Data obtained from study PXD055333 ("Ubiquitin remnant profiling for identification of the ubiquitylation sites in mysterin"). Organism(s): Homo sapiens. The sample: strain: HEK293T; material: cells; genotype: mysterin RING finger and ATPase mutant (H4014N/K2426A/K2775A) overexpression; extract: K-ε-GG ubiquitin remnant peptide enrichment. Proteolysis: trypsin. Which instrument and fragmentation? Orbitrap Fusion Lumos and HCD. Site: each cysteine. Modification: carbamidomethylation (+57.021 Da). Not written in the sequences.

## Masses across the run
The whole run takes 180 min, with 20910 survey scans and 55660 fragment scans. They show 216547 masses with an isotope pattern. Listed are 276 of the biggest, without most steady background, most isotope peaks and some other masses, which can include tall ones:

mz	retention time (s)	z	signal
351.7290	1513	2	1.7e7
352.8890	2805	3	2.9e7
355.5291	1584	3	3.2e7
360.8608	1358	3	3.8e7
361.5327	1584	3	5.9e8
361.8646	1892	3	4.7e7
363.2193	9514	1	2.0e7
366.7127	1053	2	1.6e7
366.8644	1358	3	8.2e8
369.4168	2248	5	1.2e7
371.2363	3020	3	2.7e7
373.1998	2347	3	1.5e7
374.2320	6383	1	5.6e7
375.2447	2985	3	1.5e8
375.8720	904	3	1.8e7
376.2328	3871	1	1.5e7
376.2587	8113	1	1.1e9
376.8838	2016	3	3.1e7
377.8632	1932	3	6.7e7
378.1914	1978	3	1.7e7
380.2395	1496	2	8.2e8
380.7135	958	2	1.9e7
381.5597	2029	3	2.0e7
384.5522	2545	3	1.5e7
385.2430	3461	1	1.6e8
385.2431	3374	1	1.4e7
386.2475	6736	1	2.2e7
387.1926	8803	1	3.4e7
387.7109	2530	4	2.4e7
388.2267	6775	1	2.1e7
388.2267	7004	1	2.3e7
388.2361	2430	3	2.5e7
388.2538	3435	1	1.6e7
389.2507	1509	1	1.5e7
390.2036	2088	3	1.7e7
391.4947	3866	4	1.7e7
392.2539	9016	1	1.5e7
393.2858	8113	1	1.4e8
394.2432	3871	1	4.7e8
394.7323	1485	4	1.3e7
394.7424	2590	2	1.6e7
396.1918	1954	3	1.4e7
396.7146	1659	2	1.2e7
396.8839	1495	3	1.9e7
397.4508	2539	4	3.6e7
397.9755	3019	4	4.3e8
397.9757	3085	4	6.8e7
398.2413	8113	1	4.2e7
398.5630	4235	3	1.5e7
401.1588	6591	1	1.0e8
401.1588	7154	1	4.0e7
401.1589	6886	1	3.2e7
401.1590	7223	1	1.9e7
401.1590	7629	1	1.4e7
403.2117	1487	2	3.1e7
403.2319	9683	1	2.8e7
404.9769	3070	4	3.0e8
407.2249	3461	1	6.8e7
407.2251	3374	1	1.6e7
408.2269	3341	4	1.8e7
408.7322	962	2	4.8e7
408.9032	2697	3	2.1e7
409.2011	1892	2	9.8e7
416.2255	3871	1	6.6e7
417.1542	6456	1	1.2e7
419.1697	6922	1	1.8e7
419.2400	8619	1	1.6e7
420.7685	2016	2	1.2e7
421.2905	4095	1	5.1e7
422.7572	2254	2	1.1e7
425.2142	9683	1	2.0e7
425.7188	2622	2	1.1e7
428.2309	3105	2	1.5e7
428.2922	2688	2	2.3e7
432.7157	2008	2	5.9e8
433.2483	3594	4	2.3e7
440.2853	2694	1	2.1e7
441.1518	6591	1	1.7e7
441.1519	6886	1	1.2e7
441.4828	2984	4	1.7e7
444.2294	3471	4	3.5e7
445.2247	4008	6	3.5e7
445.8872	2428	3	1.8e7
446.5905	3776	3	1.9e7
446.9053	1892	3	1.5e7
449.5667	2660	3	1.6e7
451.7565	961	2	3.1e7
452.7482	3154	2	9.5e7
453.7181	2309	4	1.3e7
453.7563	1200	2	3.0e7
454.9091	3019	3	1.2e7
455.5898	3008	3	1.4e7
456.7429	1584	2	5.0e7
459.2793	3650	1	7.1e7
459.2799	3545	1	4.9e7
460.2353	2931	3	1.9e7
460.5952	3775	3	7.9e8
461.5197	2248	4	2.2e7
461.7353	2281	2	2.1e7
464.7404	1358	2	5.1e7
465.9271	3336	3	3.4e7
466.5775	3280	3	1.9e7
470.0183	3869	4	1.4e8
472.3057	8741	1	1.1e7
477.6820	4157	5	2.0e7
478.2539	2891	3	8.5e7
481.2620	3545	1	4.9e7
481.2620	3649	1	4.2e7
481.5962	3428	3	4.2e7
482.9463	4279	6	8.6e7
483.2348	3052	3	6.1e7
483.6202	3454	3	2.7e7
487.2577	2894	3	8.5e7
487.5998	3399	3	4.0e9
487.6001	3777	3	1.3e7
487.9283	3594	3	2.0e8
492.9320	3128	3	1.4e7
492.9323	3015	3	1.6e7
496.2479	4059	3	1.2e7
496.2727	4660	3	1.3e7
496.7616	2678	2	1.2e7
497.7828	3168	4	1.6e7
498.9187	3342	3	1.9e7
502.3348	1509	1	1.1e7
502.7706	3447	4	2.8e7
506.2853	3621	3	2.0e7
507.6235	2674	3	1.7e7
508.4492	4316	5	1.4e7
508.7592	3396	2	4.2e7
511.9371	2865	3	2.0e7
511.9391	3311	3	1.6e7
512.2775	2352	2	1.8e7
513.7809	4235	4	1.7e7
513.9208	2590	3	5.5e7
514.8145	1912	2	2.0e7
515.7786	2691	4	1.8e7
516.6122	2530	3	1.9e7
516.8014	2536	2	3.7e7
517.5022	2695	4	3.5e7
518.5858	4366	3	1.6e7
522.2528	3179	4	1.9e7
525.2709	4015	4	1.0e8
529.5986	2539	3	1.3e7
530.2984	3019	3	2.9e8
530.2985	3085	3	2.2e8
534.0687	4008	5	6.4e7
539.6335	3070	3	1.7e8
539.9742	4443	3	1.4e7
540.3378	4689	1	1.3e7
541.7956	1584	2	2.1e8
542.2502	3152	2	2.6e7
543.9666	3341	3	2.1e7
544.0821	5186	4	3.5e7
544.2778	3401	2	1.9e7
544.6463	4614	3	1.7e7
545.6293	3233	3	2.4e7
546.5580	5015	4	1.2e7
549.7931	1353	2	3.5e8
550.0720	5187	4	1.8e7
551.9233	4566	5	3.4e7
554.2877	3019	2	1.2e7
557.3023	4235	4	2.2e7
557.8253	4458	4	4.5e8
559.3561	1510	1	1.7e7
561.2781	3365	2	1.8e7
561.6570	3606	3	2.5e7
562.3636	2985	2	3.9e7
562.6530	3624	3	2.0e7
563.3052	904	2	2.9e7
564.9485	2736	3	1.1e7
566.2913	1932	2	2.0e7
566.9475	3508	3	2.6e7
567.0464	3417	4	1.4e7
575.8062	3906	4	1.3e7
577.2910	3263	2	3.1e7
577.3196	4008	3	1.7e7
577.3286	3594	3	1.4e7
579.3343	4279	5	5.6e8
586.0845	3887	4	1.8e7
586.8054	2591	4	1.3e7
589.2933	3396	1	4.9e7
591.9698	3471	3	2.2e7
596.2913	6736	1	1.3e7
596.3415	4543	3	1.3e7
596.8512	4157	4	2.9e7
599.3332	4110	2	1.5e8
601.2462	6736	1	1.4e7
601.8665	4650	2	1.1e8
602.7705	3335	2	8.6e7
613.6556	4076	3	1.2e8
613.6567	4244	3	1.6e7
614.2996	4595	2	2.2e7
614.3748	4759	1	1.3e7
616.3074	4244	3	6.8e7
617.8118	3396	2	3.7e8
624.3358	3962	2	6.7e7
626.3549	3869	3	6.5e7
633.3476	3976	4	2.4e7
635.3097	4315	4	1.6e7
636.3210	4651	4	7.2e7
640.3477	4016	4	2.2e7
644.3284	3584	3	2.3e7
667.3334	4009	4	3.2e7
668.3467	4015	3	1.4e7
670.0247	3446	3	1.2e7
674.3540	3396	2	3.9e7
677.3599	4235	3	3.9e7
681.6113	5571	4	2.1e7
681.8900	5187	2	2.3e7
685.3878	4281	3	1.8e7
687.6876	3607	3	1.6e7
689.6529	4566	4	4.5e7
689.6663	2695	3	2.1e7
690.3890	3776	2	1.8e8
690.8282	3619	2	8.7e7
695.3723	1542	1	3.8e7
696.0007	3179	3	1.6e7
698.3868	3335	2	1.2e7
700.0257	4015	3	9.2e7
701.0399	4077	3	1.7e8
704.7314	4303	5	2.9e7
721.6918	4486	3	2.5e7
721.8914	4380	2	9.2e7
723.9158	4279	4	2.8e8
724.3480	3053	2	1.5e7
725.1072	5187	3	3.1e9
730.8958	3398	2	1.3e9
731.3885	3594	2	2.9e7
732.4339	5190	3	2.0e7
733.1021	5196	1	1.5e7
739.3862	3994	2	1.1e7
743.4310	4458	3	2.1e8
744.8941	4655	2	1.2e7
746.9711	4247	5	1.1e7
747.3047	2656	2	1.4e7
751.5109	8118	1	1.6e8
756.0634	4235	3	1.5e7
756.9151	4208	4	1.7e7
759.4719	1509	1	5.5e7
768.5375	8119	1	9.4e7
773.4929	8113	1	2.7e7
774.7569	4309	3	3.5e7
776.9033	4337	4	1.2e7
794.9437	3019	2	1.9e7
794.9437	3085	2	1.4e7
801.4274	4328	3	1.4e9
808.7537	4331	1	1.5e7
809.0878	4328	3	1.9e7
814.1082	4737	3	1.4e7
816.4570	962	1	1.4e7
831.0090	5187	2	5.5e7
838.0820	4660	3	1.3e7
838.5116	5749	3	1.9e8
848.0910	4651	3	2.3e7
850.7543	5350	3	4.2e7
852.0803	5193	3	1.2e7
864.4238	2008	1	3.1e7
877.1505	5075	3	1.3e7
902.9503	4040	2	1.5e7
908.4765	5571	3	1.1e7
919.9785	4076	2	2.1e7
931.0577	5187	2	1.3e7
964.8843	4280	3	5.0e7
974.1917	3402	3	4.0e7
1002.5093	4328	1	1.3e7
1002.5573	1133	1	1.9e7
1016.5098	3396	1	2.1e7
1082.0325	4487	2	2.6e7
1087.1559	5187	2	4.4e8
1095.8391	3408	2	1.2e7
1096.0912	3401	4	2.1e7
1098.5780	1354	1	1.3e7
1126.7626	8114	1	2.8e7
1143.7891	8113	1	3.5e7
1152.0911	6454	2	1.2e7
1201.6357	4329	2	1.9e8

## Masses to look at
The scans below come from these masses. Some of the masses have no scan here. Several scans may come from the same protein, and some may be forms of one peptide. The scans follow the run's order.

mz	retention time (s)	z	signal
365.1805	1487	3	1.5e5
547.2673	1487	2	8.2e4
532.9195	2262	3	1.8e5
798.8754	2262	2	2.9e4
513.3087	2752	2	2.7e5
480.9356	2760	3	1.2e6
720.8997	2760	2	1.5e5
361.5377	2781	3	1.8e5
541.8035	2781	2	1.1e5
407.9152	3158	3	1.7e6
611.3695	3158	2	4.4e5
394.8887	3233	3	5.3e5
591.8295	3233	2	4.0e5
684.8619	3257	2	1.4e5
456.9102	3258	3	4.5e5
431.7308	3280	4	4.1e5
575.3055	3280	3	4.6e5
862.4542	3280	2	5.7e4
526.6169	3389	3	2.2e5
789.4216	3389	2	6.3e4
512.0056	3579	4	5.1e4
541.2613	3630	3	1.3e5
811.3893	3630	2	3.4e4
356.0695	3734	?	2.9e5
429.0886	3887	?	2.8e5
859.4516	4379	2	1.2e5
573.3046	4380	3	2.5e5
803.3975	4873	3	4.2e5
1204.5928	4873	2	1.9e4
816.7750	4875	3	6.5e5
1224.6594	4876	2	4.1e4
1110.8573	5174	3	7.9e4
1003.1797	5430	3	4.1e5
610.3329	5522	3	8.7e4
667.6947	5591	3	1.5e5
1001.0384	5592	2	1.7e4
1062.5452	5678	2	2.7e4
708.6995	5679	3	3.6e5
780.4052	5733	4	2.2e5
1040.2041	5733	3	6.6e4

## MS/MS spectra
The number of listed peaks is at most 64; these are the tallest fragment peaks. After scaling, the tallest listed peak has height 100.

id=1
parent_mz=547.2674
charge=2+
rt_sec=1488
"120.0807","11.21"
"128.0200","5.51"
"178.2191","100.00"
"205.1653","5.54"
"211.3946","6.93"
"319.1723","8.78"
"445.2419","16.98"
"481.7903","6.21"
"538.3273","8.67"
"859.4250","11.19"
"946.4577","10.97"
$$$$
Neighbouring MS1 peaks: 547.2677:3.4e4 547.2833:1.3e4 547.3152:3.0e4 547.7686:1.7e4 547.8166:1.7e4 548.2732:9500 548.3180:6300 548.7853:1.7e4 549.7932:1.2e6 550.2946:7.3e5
Fragment matches:
y4: 445.2419
y7: 859.4250
y8: 946.4577
immonium F: 120.0807
Rank 1: FSGK(gg)DPNSK (good, 90%)

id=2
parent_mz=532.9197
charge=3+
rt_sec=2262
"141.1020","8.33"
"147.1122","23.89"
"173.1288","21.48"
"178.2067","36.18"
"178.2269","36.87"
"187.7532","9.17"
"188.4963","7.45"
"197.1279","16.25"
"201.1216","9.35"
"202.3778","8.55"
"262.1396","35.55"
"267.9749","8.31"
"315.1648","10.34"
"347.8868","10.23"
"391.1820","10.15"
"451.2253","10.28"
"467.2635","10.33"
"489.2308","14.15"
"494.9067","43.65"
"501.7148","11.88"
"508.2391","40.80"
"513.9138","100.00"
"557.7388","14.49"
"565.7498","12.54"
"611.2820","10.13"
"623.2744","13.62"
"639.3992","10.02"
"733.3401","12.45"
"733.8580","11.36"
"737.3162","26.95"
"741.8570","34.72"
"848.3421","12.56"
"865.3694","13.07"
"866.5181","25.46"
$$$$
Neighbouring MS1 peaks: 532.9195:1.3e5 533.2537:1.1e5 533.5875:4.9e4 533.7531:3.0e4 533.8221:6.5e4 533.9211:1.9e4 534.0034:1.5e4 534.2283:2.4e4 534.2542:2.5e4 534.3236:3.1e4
Fragment matches:
y1: 147.1122
y2: 262.1396
y3: 391.1820
y5: 623.2744
y6: 737.3162
y7: 865.3694
y8^2: 501.7148
y9^2: 565.7498
b3: 467.2635
y7-NH3: 848.3421
a2: 197.1279
Rank 1: (pyro)-QLK(gg)QHQNTMEDK (firm, 99%)

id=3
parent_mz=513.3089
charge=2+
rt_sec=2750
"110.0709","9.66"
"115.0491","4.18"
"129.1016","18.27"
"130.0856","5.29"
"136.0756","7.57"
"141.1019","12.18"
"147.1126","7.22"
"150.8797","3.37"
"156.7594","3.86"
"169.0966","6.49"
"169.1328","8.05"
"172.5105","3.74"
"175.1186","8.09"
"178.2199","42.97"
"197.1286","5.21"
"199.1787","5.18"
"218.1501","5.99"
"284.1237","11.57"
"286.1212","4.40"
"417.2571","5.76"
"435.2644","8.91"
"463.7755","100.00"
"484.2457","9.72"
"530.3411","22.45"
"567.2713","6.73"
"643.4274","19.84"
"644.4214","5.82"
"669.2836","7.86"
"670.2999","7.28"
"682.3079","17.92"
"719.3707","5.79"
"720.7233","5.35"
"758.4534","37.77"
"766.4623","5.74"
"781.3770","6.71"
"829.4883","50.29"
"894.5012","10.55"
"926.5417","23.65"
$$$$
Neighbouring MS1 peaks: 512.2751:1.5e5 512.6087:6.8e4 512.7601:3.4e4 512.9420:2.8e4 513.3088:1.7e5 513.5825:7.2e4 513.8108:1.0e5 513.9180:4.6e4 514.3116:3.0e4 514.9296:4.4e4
Fragment matches:
y1: 175.1186
y2: 417.2571
y3: 530.3411
y4: 643.4274
y5: 758.4534
y6: 829.4883
y7: 926.5417
y7^2: 463.7755
b2: 197.1286
a2: 169.1328
int(PA-CO): 141.1019
int(PA): 169.0966
int(PAD): 284.1237
Rank 1: VPADLLK(gg)R (firm, 99%)

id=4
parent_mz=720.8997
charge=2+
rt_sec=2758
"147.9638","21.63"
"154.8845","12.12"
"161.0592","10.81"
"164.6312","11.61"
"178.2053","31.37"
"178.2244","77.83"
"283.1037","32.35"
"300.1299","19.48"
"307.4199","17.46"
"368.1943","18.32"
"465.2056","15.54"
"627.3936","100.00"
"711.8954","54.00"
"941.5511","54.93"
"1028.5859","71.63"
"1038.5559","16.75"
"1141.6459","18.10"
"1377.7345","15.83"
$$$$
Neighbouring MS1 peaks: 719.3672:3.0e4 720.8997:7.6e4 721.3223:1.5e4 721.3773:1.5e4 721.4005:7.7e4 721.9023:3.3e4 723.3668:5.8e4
Fragment matches:
y4: 627.3936
y7: 941.5511
y8: 1028.5859
b3: 300.1299
b3-NH3: 283.1037
precursor-H2O^2: 711.8954
Rank 1: QGNLSSQVPLK(gg)R (good, 90%)

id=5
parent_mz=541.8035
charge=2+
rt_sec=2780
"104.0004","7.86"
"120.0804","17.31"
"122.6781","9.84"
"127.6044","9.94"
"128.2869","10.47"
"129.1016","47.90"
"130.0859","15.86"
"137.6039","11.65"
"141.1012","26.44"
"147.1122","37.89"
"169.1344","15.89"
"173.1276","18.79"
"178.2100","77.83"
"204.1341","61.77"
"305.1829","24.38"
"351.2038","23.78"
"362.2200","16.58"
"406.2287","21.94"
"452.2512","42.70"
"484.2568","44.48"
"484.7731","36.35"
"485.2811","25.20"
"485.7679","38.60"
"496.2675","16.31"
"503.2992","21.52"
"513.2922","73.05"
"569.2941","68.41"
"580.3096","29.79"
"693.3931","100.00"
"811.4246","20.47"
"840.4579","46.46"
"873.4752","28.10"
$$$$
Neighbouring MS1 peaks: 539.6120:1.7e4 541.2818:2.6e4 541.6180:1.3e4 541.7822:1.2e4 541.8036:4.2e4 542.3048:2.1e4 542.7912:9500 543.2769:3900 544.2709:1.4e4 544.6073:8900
Fragment matches:
y1: 147.1122
y2: 204.1341
y3: 351.2038
y4: 452.2512
y5: 580.3096
y6: 693.3931
y7: 840.4579
b3: 503.2992
y1-H2O: 129.1016
y1-NH3: 130.0859
b3-H2O: 485.2811
a2: 362.2200
immonium F: 120.0804
Rank 1: K(gg)FIQTFGK (firm, 99%)

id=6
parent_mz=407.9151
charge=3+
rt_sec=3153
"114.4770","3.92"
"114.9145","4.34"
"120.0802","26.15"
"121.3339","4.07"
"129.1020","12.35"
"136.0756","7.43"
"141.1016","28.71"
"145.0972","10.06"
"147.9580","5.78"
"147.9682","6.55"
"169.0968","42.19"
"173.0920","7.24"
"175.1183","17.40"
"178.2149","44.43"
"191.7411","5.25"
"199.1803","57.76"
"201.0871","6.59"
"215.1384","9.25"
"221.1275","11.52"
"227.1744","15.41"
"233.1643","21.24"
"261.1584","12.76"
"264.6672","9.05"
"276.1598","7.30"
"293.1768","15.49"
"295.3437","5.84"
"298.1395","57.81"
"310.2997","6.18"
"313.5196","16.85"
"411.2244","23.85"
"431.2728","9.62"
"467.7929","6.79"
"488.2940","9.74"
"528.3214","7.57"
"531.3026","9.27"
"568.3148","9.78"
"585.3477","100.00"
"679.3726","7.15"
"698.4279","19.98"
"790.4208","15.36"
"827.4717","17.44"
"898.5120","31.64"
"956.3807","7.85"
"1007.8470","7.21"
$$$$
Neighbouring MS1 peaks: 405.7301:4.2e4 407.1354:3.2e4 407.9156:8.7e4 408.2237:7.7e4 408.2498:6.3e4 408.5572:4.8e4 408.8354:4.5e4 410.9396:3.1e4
Fragment matches:
y1: 175.1183
y3: 488.2940
y4: 585.3477
y4^2: 293.1768
y5: 698.4279
y6: 827.4717
y7: 898.5120
b2: 227.1744
y4-NH3: 568.3148
a2: 199.1803
int(PAE): 298.1395
int(LPAE): 411.2244
Rank 1: LLPAELPAK(gg)R (firm, 99%)

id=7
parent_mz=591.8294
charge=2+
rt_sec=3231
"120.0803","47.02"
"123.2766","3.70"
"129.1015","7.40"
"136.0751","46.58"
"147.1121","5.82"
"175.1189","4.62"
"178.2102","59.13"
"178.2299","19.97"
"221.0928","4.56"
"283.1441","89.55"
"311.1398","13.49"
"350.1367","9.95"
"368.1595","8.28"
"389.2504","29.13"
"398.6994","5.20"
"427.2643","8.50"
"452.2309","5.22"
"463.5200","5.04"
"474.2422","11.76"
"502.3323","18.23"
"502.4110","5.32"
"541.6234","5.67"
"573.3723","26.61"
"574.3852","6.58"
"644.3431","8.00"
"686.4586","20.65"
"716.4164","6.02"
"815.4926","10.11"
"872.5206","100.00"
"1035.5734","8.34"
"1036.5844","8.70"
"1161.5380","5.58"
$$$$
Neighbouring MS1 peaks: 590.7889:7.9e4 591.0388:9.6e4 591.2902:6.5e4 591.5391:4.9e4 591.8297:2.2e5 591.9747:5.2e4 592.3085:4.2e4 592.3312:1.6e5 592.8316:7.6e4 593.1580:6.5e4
Fragment matches:
y1: 147.1121
y2: 389.2504
y3: 502.3323
y4: 573.3723
y5: 686.4586
y6: 815.4926
y7: 872.5206
y8: 1035.5734
b2: 311.1398
b3: 368.1595
y1-H2O: 129.1015
a2: 283.1441
int(YG): 221.0928
int(YGE): 350.1367
int(ALK(gg)): 427.2643
immonium F: 120.0803
immonium Y: 136.0751
y8 13C: 1036.5844
Rank 1: FYGELALK(gg)K (firm, 99%)

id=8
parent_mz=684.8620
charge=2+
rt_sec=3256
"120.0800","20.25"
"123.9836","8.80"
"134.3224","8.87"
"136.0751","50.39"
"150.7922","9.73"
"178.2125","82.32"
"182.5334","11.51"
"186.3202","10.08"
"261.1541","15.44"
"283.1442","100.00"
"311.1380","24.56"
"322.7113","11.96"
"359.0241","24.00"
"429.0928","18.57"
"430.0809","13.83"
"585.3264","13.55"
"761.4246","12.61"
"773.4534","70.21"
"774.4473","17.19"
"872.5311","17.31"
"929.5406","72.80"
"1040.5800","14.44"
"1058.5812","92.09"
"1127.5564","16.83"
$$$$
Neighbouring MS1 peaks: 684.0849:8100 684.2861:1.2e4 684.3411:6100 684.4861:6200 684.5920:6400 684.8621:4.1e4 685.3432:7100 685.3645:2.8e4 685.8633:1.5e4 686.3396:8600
Fragment matches:
y1: 261.1541
y6: 773.4534
y7: 872.5311
y8: 929.5406
y9: 1058.5812
b2: 311.1380
y9-H2O: 1040.5800
a2: 283.1442
immonium F: 120.0800
immonium Y: 136.0751
Rank 1: YFEGVSPKSLK(gg) (good, 95%); else YFEGVSPK(gg)SLK (speculative, 5%)

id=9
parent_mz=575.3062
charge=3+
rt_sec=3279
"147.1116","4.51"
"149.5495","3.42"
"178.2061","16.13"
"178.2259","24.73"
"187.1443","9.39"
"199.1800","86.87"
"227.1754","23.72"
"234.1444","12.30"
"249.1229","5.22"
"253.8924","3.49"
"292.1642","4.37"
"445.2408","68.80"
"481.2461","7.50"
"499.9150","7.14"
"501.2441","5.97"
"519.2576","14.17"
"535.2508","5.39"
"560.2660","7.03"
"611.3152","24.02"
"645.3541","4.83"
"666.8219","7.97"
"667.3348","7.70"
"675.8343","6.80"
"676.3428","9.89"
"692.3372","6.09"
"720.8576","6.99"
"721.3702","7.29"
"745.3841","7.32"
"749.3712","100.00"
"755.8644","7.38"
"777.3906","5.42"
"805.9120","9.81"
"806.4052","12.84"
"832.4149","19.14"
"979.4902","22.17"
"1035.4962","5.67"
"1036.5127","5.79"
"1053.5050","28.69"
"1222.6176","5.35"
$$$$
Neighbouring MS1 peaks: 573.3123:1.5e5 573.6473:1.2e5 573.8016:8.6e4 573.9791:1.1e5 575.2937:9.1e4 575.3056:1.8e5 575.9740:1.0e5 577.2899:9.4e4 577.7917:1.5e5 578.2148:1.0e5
Fragment matches:
y1: 147.1116
y2: 234.1444
y4: 445.2408
y5: 560.2660
y7: 745.3841
y8: 832.4149
y9: 979.4902
y10^2: 611.3152
y11^2: 675.8343
y12^2: 749.3712
y12^3: 499.9150
y13^2: 805.9120
b2: 227.1754
a2: 199.1800
int(FEK(gg)-H2O): 501.2441
int(FEK(gg)): 519.2576
Rank 1: LIFEK(gg)FSGKDPNSK (firm, 99%)

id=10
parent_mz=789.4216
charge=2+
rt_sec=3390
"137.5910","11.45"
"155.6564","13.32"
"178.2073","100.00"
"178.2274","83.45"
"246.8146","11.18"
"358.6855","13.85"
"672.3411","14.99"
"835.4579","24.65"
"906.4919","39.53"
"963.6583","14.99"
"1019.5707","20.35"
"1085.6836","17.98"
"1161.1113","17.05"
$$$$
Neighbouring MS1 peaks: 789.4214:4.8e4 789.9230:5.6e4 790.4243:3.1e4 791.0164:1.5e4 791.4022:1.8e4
Fragment matches:
y7: 835.4579
y8: 906.4919
y9: 1019.5707
b5: 672.3411
Rank 1: MGQK(gg)IAPYSVEIK (good, 90%)

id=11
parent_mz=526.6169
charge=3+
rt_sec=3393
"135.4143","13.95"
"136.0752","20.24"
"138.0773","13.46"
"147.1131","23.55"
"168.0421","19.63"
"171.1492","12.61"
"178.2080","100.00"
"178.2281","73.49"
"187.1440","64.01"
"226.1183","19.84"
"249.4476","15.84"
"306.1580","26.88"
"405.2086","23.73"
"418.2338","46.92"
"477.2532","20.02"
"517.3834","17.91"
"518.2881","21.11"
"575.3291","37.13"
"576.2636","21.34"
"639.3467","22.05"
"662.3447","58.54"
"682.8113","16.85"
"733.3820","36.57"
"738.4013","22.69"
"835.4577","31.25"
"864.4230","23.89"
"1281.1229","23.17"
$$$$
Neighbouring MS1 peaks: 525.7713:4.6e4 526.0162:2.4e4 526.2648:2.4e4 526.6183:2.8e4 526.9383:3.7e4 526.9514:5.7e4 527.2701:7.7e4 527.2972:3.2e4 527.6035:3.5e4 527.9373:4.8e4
Fragment matches:
y1: 147.1131
y5: 575.3291
y6: 738.4013
y7: 835.4577
y7^2: 418.2338
int(PYSVE): 576.2636
immonium Y: 136.0752
Rank 1: MGQK(gg)IAPYSVEIK (good, 90%)

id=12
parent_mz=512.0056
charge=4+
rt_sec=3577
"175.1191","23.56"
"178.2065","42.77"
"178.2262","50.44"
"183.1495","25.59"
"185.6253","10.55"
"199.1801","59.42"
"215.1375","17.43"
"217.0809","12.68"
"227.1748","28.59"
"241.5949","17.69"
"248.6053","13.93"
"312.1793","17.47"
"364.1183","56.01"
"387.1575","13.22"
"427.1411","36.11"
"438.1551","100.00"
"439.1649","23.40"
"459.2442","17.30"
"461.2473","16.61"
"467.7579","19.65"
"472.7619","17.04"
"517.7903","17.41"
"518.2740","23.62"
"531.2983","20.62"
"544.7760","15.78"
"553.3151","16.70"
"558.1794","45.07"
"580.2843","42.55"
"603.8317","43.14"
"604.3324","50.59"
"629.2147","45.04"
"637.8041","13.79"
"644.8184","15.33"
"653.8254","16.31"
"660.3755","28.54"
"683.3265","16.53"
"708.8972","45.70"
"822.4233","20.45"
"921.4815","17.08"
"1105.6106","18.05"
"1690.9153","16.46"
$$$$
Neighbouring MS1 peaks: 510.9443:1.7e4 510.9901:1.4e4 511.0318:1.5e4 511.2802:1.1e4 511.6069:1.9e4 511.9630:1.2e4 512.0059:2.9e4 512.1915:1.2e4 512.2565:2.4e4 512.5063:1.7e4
Fragment matches:
y1: 175.1191
y2: 312.1793
y4: 580.2843
y5: 822.4233
y6: 921.4815
y6^2: 461.2473
y7^2: 517.7903
y8: 1105.6106
y8^2: 553.3151
y9^2: 603.8317
y10^2: 660.3755
y11^2: 708.8972
b3: 427.1411
b4: 558.1794
b5: 629.2147
y9^2 13C: 604.3324
Rank 1: HECMAPLTALVK(gg)HMHR (firm, 99%)

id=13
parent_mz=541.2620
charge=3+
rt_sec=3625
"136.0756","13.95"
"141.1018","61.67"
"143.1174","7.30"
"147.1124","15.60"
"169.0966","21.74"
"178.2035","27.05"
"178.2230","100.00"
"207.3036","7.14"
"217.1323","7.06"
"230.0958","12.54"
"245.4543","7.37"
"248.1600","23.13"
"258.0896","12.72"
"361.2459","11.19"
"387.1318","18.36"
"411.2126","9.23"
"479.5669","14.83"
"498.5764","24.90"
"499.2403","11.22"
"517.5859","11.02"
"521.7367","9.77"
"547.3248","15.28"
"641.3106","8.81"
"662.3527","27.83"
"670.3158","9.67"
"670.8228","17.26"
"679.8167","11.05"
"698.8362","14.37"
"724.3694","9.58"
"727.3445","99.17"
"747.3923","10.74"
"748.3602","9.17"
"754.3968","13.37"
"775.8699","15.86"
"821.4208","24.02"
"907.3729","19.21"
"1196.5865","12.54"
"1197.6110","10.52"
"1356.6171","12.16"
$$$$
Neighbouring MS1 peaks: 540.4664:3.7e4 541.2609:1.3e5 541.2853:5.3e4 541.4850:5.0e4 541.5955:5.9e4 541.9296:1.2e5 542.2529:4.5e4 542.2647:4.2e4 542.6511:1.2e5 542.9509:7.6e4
Fragment matches:
y1: 147.1124
y2: 248.1600
y3: 361.2459
y4: 547.3248
y5: 662.3527
y8: 1196.5865
y9: 1356.6171
y10^2: 727.3445
y11^2: 775.8699
b2: 169.0966
y9-NH3^2: 670.3158
a2: 141.1018
int(PC-CO): 230.0958
int(PC): 258.0896
int(PCE): 387.1318
immonium Y: 136.0756
Rank 1: APPCEYK(gg)DWLTK (firm, 99%)

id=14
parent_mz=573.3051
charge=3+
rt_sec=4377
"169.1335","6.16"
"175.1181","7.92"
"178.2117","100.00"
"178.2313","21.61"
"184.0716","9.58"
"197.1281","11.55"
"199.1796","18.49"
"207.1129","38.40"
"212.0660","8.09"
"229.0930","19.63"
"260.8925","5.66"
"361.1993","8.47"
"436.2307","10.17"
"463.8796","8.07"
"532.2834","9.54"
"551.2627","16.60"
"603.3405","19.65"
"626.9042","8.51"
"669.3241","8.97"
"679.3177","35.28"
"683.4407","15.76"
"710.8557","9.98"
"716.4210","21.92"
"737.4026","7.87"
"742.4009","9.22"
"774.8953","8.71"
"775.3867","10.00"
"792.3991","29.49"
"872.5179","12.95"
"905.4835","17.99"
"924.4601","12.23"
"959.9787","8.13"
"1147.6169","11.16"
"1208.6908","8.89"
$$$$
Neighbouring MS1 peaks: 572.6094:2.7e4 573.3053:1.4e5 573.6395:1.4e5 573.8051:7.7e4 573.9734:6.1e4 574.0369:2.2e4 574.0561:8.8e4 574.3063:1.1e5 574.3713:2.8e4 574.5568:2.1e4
Fragment matches:
y1: 175.1181
y3: 436.2307
y4: 551.2627
y5: 679.3177
y6: 792.3991
y7: 905.4835
y8: 1147.6169
b2: 229.0930
b2-NH3: 212.0660
Rank 1: NNITQK(gg)LLQDFNR (firm, 99%)

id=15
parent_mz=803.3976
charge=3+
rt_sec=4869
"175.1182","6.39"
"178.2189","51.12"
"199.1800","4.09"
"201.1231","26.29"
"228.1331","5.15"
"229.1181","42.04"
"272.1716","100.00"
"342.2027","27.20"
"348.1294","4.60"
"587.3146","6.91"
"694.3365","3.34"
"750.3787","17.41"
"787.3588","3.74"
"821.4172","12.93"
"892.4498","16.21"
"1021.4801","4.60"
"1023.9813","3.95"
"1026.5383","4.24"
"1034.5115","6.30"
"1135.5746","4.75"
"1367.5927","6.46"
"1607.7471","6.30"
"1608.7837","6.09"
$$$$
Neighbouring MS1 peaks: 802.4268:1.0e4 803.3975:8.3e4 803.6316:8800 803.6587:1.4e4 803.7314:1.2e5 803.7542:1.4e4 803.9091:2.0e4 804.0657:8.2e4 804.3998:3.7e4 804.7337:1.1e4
Fragment matches:
y1: 175.1182
y2: 272.1716
y5: 587.3146
y6: 750.3787
y7: 821.4172
y8: 892.4498
b2: 229.1181
b3: 342.2027
a2: 201.1231
int(LN): 228.1331
Rank 1: DLLLNTMSQEEK(gg)AAYLSDPR (good, 90%)

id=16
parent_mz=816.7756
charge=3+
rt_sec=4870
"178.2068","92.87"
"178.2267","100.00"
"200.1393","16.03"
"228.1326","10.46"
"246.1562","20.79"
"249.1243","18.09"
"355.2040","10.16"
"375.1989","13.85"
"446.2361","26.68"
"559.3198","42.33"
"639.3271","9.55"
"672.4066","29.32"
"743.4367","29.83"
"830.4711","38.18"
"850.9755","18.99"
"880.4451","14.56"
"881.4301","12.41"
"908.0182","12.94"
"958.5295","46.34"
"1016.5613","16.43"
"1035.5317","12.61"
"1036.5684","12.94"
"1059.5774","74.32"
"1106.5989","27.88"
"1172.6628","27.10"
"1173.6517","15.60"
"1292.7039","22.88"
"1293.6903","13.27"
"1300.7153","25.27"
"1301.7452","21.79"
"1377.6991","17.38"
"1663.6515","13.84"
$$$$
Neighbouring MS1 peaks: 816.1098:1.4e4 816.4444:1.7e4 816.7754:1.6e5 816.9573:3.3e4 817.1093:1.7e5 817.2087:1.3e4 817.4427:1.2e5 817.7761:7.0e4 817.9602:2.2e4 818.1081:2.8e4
Fragment matches:
y2: 246.1562
y3: 375.1989
y4: 446.2361
y5: 559.3198
y6: 672.4066
y7: 743.4367
y8: 830.4711
y9: 958.5295
y10: 1059.5774
y11: 1172.6628
y12: 1300.7153
y15^2: 850.9755
b16-NH3^2: 880.4451
int(FT): 249.1243
Rank 1: GIFTSEIGTK(gg)QITQSALLAEAR (firm, 99%)

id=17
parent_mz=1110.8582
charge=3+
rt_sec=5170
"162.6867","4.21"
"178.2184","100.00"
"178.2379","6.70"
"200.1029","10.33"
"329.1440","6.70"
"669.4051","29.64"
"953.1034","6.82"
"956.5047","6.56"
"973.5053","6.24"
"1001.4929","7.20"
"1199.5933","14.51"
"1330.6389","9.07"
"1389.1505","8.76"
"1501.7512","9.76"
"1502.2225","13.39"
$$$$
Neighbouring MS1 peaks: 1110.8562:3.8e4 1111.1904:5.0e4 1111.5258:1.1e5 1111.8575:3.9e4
Fragment matches:
y6: 669.4051
y9: 956.5047
y11: 1199.5933
y12: 1330.6389
b2: 200.1029
b3: 329.1440
Rank 1: AQEPESGLSEETQVK(gg)CLMDQATDPNILGR (tentative, 60%); else something else (tentative, 40%)

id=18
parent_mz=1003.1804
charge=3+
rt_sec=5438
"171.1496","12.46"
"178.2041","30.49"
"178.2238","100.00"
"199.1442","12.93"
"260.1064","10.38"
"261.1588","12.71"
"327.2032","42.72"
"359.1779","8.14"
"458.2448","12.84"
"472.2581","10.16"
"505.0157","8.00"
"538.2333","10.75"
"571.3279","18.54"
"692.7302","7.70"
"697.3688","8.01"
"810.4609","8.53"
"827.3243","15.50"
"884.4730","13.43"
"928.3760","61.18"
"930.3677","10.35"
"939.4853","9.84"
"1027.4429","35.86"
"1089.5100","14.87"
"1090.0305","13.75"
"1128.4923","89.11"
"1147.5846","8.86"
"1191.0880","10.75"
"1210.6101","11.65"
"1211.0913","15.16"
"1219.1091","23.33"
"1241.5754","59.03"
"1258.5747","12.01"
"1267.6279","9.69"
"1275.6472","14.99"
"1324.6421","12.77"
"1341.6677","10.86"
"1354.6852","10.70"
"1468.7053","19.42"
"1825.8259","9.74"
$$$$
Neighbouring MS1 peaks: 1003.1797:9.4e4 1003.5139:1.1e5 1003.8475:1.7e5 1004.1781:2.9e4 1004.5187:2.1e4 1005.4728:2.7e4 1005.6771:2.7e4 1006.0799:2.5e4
Fragment matches:
y4: 538.2333
y7: 827.3243
y8: 928.3760
y9: 1027.4429
y10: 1128.4923
y11: 1241.5754
y13: 1468.7053
y22^2: 1219.1091
y23^2: 1275.6472
b2: 199.1442
b3: 327.2032
b4: 458.2448
b5: 571.3279
b7-H2O: 697.3688
b8-H2O: 810.4609
a2: 171.1496
int(QM): 260.1064
int(VQM): 359.1779
int(VQML): 472.2581
Rank 1: VVQMLGSLGGQINK(gg)NLLTVTSSDEMMK (good, 90%)

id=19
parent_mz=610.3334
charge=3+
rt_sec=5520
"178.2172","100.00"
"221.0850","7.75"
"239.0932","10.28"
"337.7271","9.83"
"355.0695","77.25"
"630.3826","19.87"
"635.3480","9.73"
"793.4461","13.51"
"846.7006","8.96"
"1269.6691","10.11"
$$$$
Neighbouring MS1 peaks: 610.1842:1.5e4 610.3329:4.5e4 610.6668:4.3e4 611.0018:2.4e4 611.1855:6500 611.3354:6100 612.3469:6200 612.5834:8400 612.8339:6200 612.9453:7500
Fragment matches:
y6: 630.3826
y7: 793.4461
y10: 1269.6691
y10^2: 635.3480
Rank 1: IGELFSK(gg)FYGELALK (tentative, 60%); else something else (tentative, 40%)

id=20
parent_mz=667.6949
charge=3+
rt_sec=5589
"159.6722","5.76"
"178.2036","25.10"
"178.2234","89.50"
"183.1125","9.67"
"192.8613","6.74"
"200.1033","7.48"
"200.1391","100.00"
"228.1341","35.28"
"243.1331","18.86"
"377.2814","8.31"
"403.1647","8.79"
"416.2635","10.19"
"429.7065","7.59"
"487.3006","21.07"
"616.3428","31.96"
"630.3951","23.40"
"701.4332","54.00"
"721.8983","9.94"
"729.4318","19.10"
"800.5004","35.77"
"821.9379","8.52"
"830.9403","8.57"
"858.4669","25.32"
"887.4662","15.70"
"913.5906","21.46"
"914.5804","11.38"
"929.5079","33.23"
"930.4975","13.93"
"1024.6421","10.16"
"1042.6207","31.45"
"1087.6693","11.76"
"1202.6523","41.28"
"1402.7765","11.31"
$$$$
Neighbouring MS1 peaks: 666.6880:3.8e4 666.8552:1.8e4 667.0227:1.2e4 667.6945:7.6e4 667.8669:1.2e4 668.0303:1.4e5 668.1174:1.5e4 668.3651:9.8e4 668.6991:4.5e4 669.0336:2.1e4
Fragment matches:
y4: 630.3951
y5: 701.4332
y6: 800.5004
y7: 913.5906
y8: 1042.6207
y9: 1202.6523
y11: 1402.7765
y13^2: 830.9403
y14^2: 887.4662
b2: 228.1341
y13-H2O^2: 821.9379
a2: 200.1391
int(LE): 243.1331
int(LCE): 403.1647
Rank 1: NILEESLCELVAK(gg)QLK (good, 95%); else NILEESLCELVAKQLK(gg) (speculative, 5%)

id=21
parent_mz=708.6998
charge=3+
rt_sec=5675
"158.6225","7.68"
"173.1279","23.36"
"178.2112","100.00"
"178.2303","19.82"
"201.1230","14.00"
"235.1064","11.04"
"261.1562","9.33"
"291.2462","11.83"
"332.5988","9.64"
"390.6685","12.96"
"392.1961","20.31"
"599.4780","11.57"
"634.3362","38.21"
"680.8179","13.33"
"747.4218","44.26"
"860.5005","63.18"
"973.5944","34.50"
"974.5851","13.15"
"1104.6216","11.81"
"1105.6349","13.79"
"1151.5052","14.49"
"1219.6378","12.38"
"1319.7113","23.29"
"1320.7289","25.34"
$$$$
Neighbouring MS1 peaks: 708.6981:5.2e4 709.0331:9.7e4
Fragment matches:
y2: 261.1562
y3: 392.1961
y4: 634.3362
y5: 747.4218
y6: 860.5005
y7: 973.5944
y8: 1104.6216
y10: 1319.7113
b2: 201.1230
b10: 1151.5052
a2: 173.1279
Rank 1: LSDFNDITNMLLLK(gg)MNK (firm, 99%)

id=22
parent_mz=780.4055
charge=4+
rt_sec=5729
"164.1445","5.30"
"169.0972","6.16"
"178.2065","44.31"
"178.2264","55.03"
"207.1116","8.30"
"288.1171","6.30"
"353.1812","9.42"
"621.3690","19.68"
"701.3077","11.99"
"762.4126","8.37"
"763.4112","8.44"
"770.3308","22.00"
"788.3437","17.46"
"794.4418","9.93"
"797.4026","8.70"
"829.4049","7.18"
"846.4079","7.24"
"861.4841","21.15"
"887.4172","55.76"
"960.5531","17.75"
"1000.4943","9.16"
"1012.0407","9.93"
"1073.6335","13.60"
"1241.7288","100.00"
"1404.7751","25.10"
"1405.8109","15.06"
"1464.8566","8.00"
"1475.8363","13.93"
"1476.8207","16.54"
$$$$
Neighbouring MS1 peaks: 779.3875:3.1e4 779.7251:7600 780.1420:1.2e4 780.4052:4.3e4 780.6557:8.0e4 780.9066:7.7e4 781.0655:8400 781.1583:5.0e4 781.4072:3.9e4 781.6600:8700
Fragment matches:
y5: 762.4126
y6: 861.4841
y7: 960.5531
y8: 1073.6335
y10: 1241.7288
y10^2: 621.3690
y11: 1404.7751
y12: 1475.8363
b6: 701.3077
b7: 788.3437
b8: 887.4172
b9: 1000.4943
b7-H2O: 770.3308
int(PA): 169.0972
int(SAE): 288.1171
Rank 1: KEEENASVIDSAELQAYPALVVEK(gg)MLK (good, 90%)

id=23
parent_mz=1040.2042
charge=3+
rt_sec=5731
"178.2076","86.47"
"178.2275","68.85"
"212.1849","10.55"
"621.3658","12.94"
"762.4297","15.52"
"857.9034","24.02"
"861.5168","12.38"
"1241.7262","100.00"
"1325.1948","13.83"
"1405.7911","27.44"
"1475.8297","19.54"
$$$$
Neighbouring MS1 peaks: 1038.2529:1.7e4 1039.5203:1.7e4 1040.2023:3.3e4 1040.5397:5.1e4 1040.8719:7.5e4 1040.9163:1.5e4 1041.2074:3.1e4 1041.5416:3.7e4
Same neutral mass as scan 22, at another charge and at about the same time. The peaks in common include that scan's y10, y10^2 and y12.
Fragment matches:
y10: 1241.7262
y10^2: 621.3658
y12: 1475.8297
b16^2: 857.9034
Rank 1: KEEENASVIDSAELQAYPALVVEK(gg)MLK (tentative, 55%); else something else (tentative, 45%)

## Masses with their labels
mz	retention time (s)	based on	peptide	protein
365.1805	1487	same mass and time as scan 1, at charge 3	FSGK(gg)DPNSK	PRKDC
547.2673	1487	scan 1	FSGK(gg)DPNSK	PRKDC
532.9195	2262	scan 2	(pyro)-QLK(gg)QHQNTMEDK	PRKDC
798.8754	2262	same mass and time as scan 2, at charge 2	(pyro)-QLK(gg)QHQNTMEDK	PRKDC
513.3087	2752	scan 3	VPADLLK(gg)R	PRKDC
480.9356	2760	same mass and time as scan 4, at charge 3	QGNLSSQVPLK(gg)R	PRKDC
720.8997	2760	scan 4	QGNLSSQVPLK(gg)R	PRKDC
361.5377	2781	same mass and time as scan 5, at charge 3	K(gg)FIQTFGK	PRKDC
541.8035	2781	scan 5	K(gg)FIQTFGK	PRKDC
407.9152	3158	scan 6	LLPAELPAK(gg)R	PRKDC
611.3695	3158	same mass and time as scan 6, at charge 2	LLPAELPAK(gg)R	PRKDC
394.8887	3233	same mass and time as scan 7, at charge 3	FYGELALK(gg)K	PRKDC
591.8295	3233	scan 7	FYGELALK(gg)K	PRKDC
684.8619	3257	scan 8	YFEGVSPKSLK(gg) (site uncertain)	PRKDC
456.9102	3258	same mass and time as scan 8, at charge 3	YFEGVSPKSLK(gg) (site uncertain)	PRKDC
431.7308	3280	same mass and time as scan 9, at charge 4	LIFEK(gg)FSGKDPNSK	PRKDC
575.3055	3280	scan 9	LIFEK(gg)FSGKDPNSK	PRKDC
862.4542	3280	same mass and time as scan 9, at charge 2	LIFEK(gg)FSGKDPNSK	PRKDC
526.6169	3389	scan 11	MGQK(gg)IAPYSVEIK	PRKDC
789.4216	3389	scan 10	MGQK(gg)IAPYSVEIK	PRKDC
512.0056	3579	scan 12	HECMAPLTALVK(gg)HMHR	PRKDC
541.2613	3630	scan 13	APPCEYK(gg)DWLTK	PRKDC
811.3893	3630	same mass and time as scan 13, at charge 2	APPCEYK(gg)DWLTK	PRKDC
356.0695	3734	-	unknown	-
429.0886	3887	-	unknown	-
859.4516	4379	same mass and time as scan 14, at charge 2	NNITQK(gg)LLQDFNR	PRKDC
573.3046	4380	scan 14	NNITQK(gg)LLQDFNR	PRKDC
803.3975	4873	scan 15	DLLLNTMSQEEK(gg)AAYLSDPR	PRKDC
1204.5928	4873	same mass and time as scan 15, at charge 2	DLLLNTMSQEEK(gg)AAYLSDPR	PRKDC
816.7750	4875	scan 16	GIFTSEIGTK(gg)QITQSALLAEAR	PRKDC
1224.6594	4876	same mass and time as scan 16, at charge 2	GIFTSEIGTK(gg)QITQSALLAEAR	PRKDC
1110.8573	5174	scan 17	AQEPESGLSEETQVK(gg)CLMDQATDPNILGR (uncertain)	PRKDC, if the peptide is right
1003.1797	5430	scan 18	VVQMLGSLGGQINK(gg)NLLTVTSSDEMMK	PRKDC
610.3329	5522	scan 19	IGELFSK(gg)FYGELALK (uncertain)	PRKDC, if the peptide is right
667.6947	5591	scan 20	NILEESLCELVAK(gg)QLK (site uncertain)	PRKDC
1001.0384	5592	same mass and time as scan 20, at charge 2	NILEESLCELVAK(gg)QLK (site uncertain)	PRKDC
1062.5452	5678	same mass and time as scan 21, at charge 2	LSDFNDITNMLLLK(gg)MNK	PRKDC
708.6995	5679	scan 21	LSDFNDITNMLLLK(gg)MNK	PRKDC
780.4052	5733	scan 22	KEEENASVIDSAELQAYPALVVEK(gg)MLK	PRKDC
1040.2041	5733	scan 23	KEEENASVIDSAELQAYPALVVEK(gg)MLK (uncertain)	PRKDC, if the peptide is right

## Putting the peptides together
- Scans 1, 2, 3, 4, 5, 6, 7, 8, 9, 10, 11, 12, 13, 14, 15, 16, 18, 20, 21 and 22: 19 peptides of DNA-dependent protein kinase catalytic subunit (PRKDC, P78527). These scans cover residues 96-108, 156-164, 682-692, 855-881, 2091-2106, 2255-2268, 2335-2359, 2830-2842, 2900-2909, 2941-2962, 3148-3159, 3426-3452, 3631-3638, 3656-3672, 3814-3845 and 3878-3885 of its 4128 residues. Scans 17, 19 and 23 may belong here too.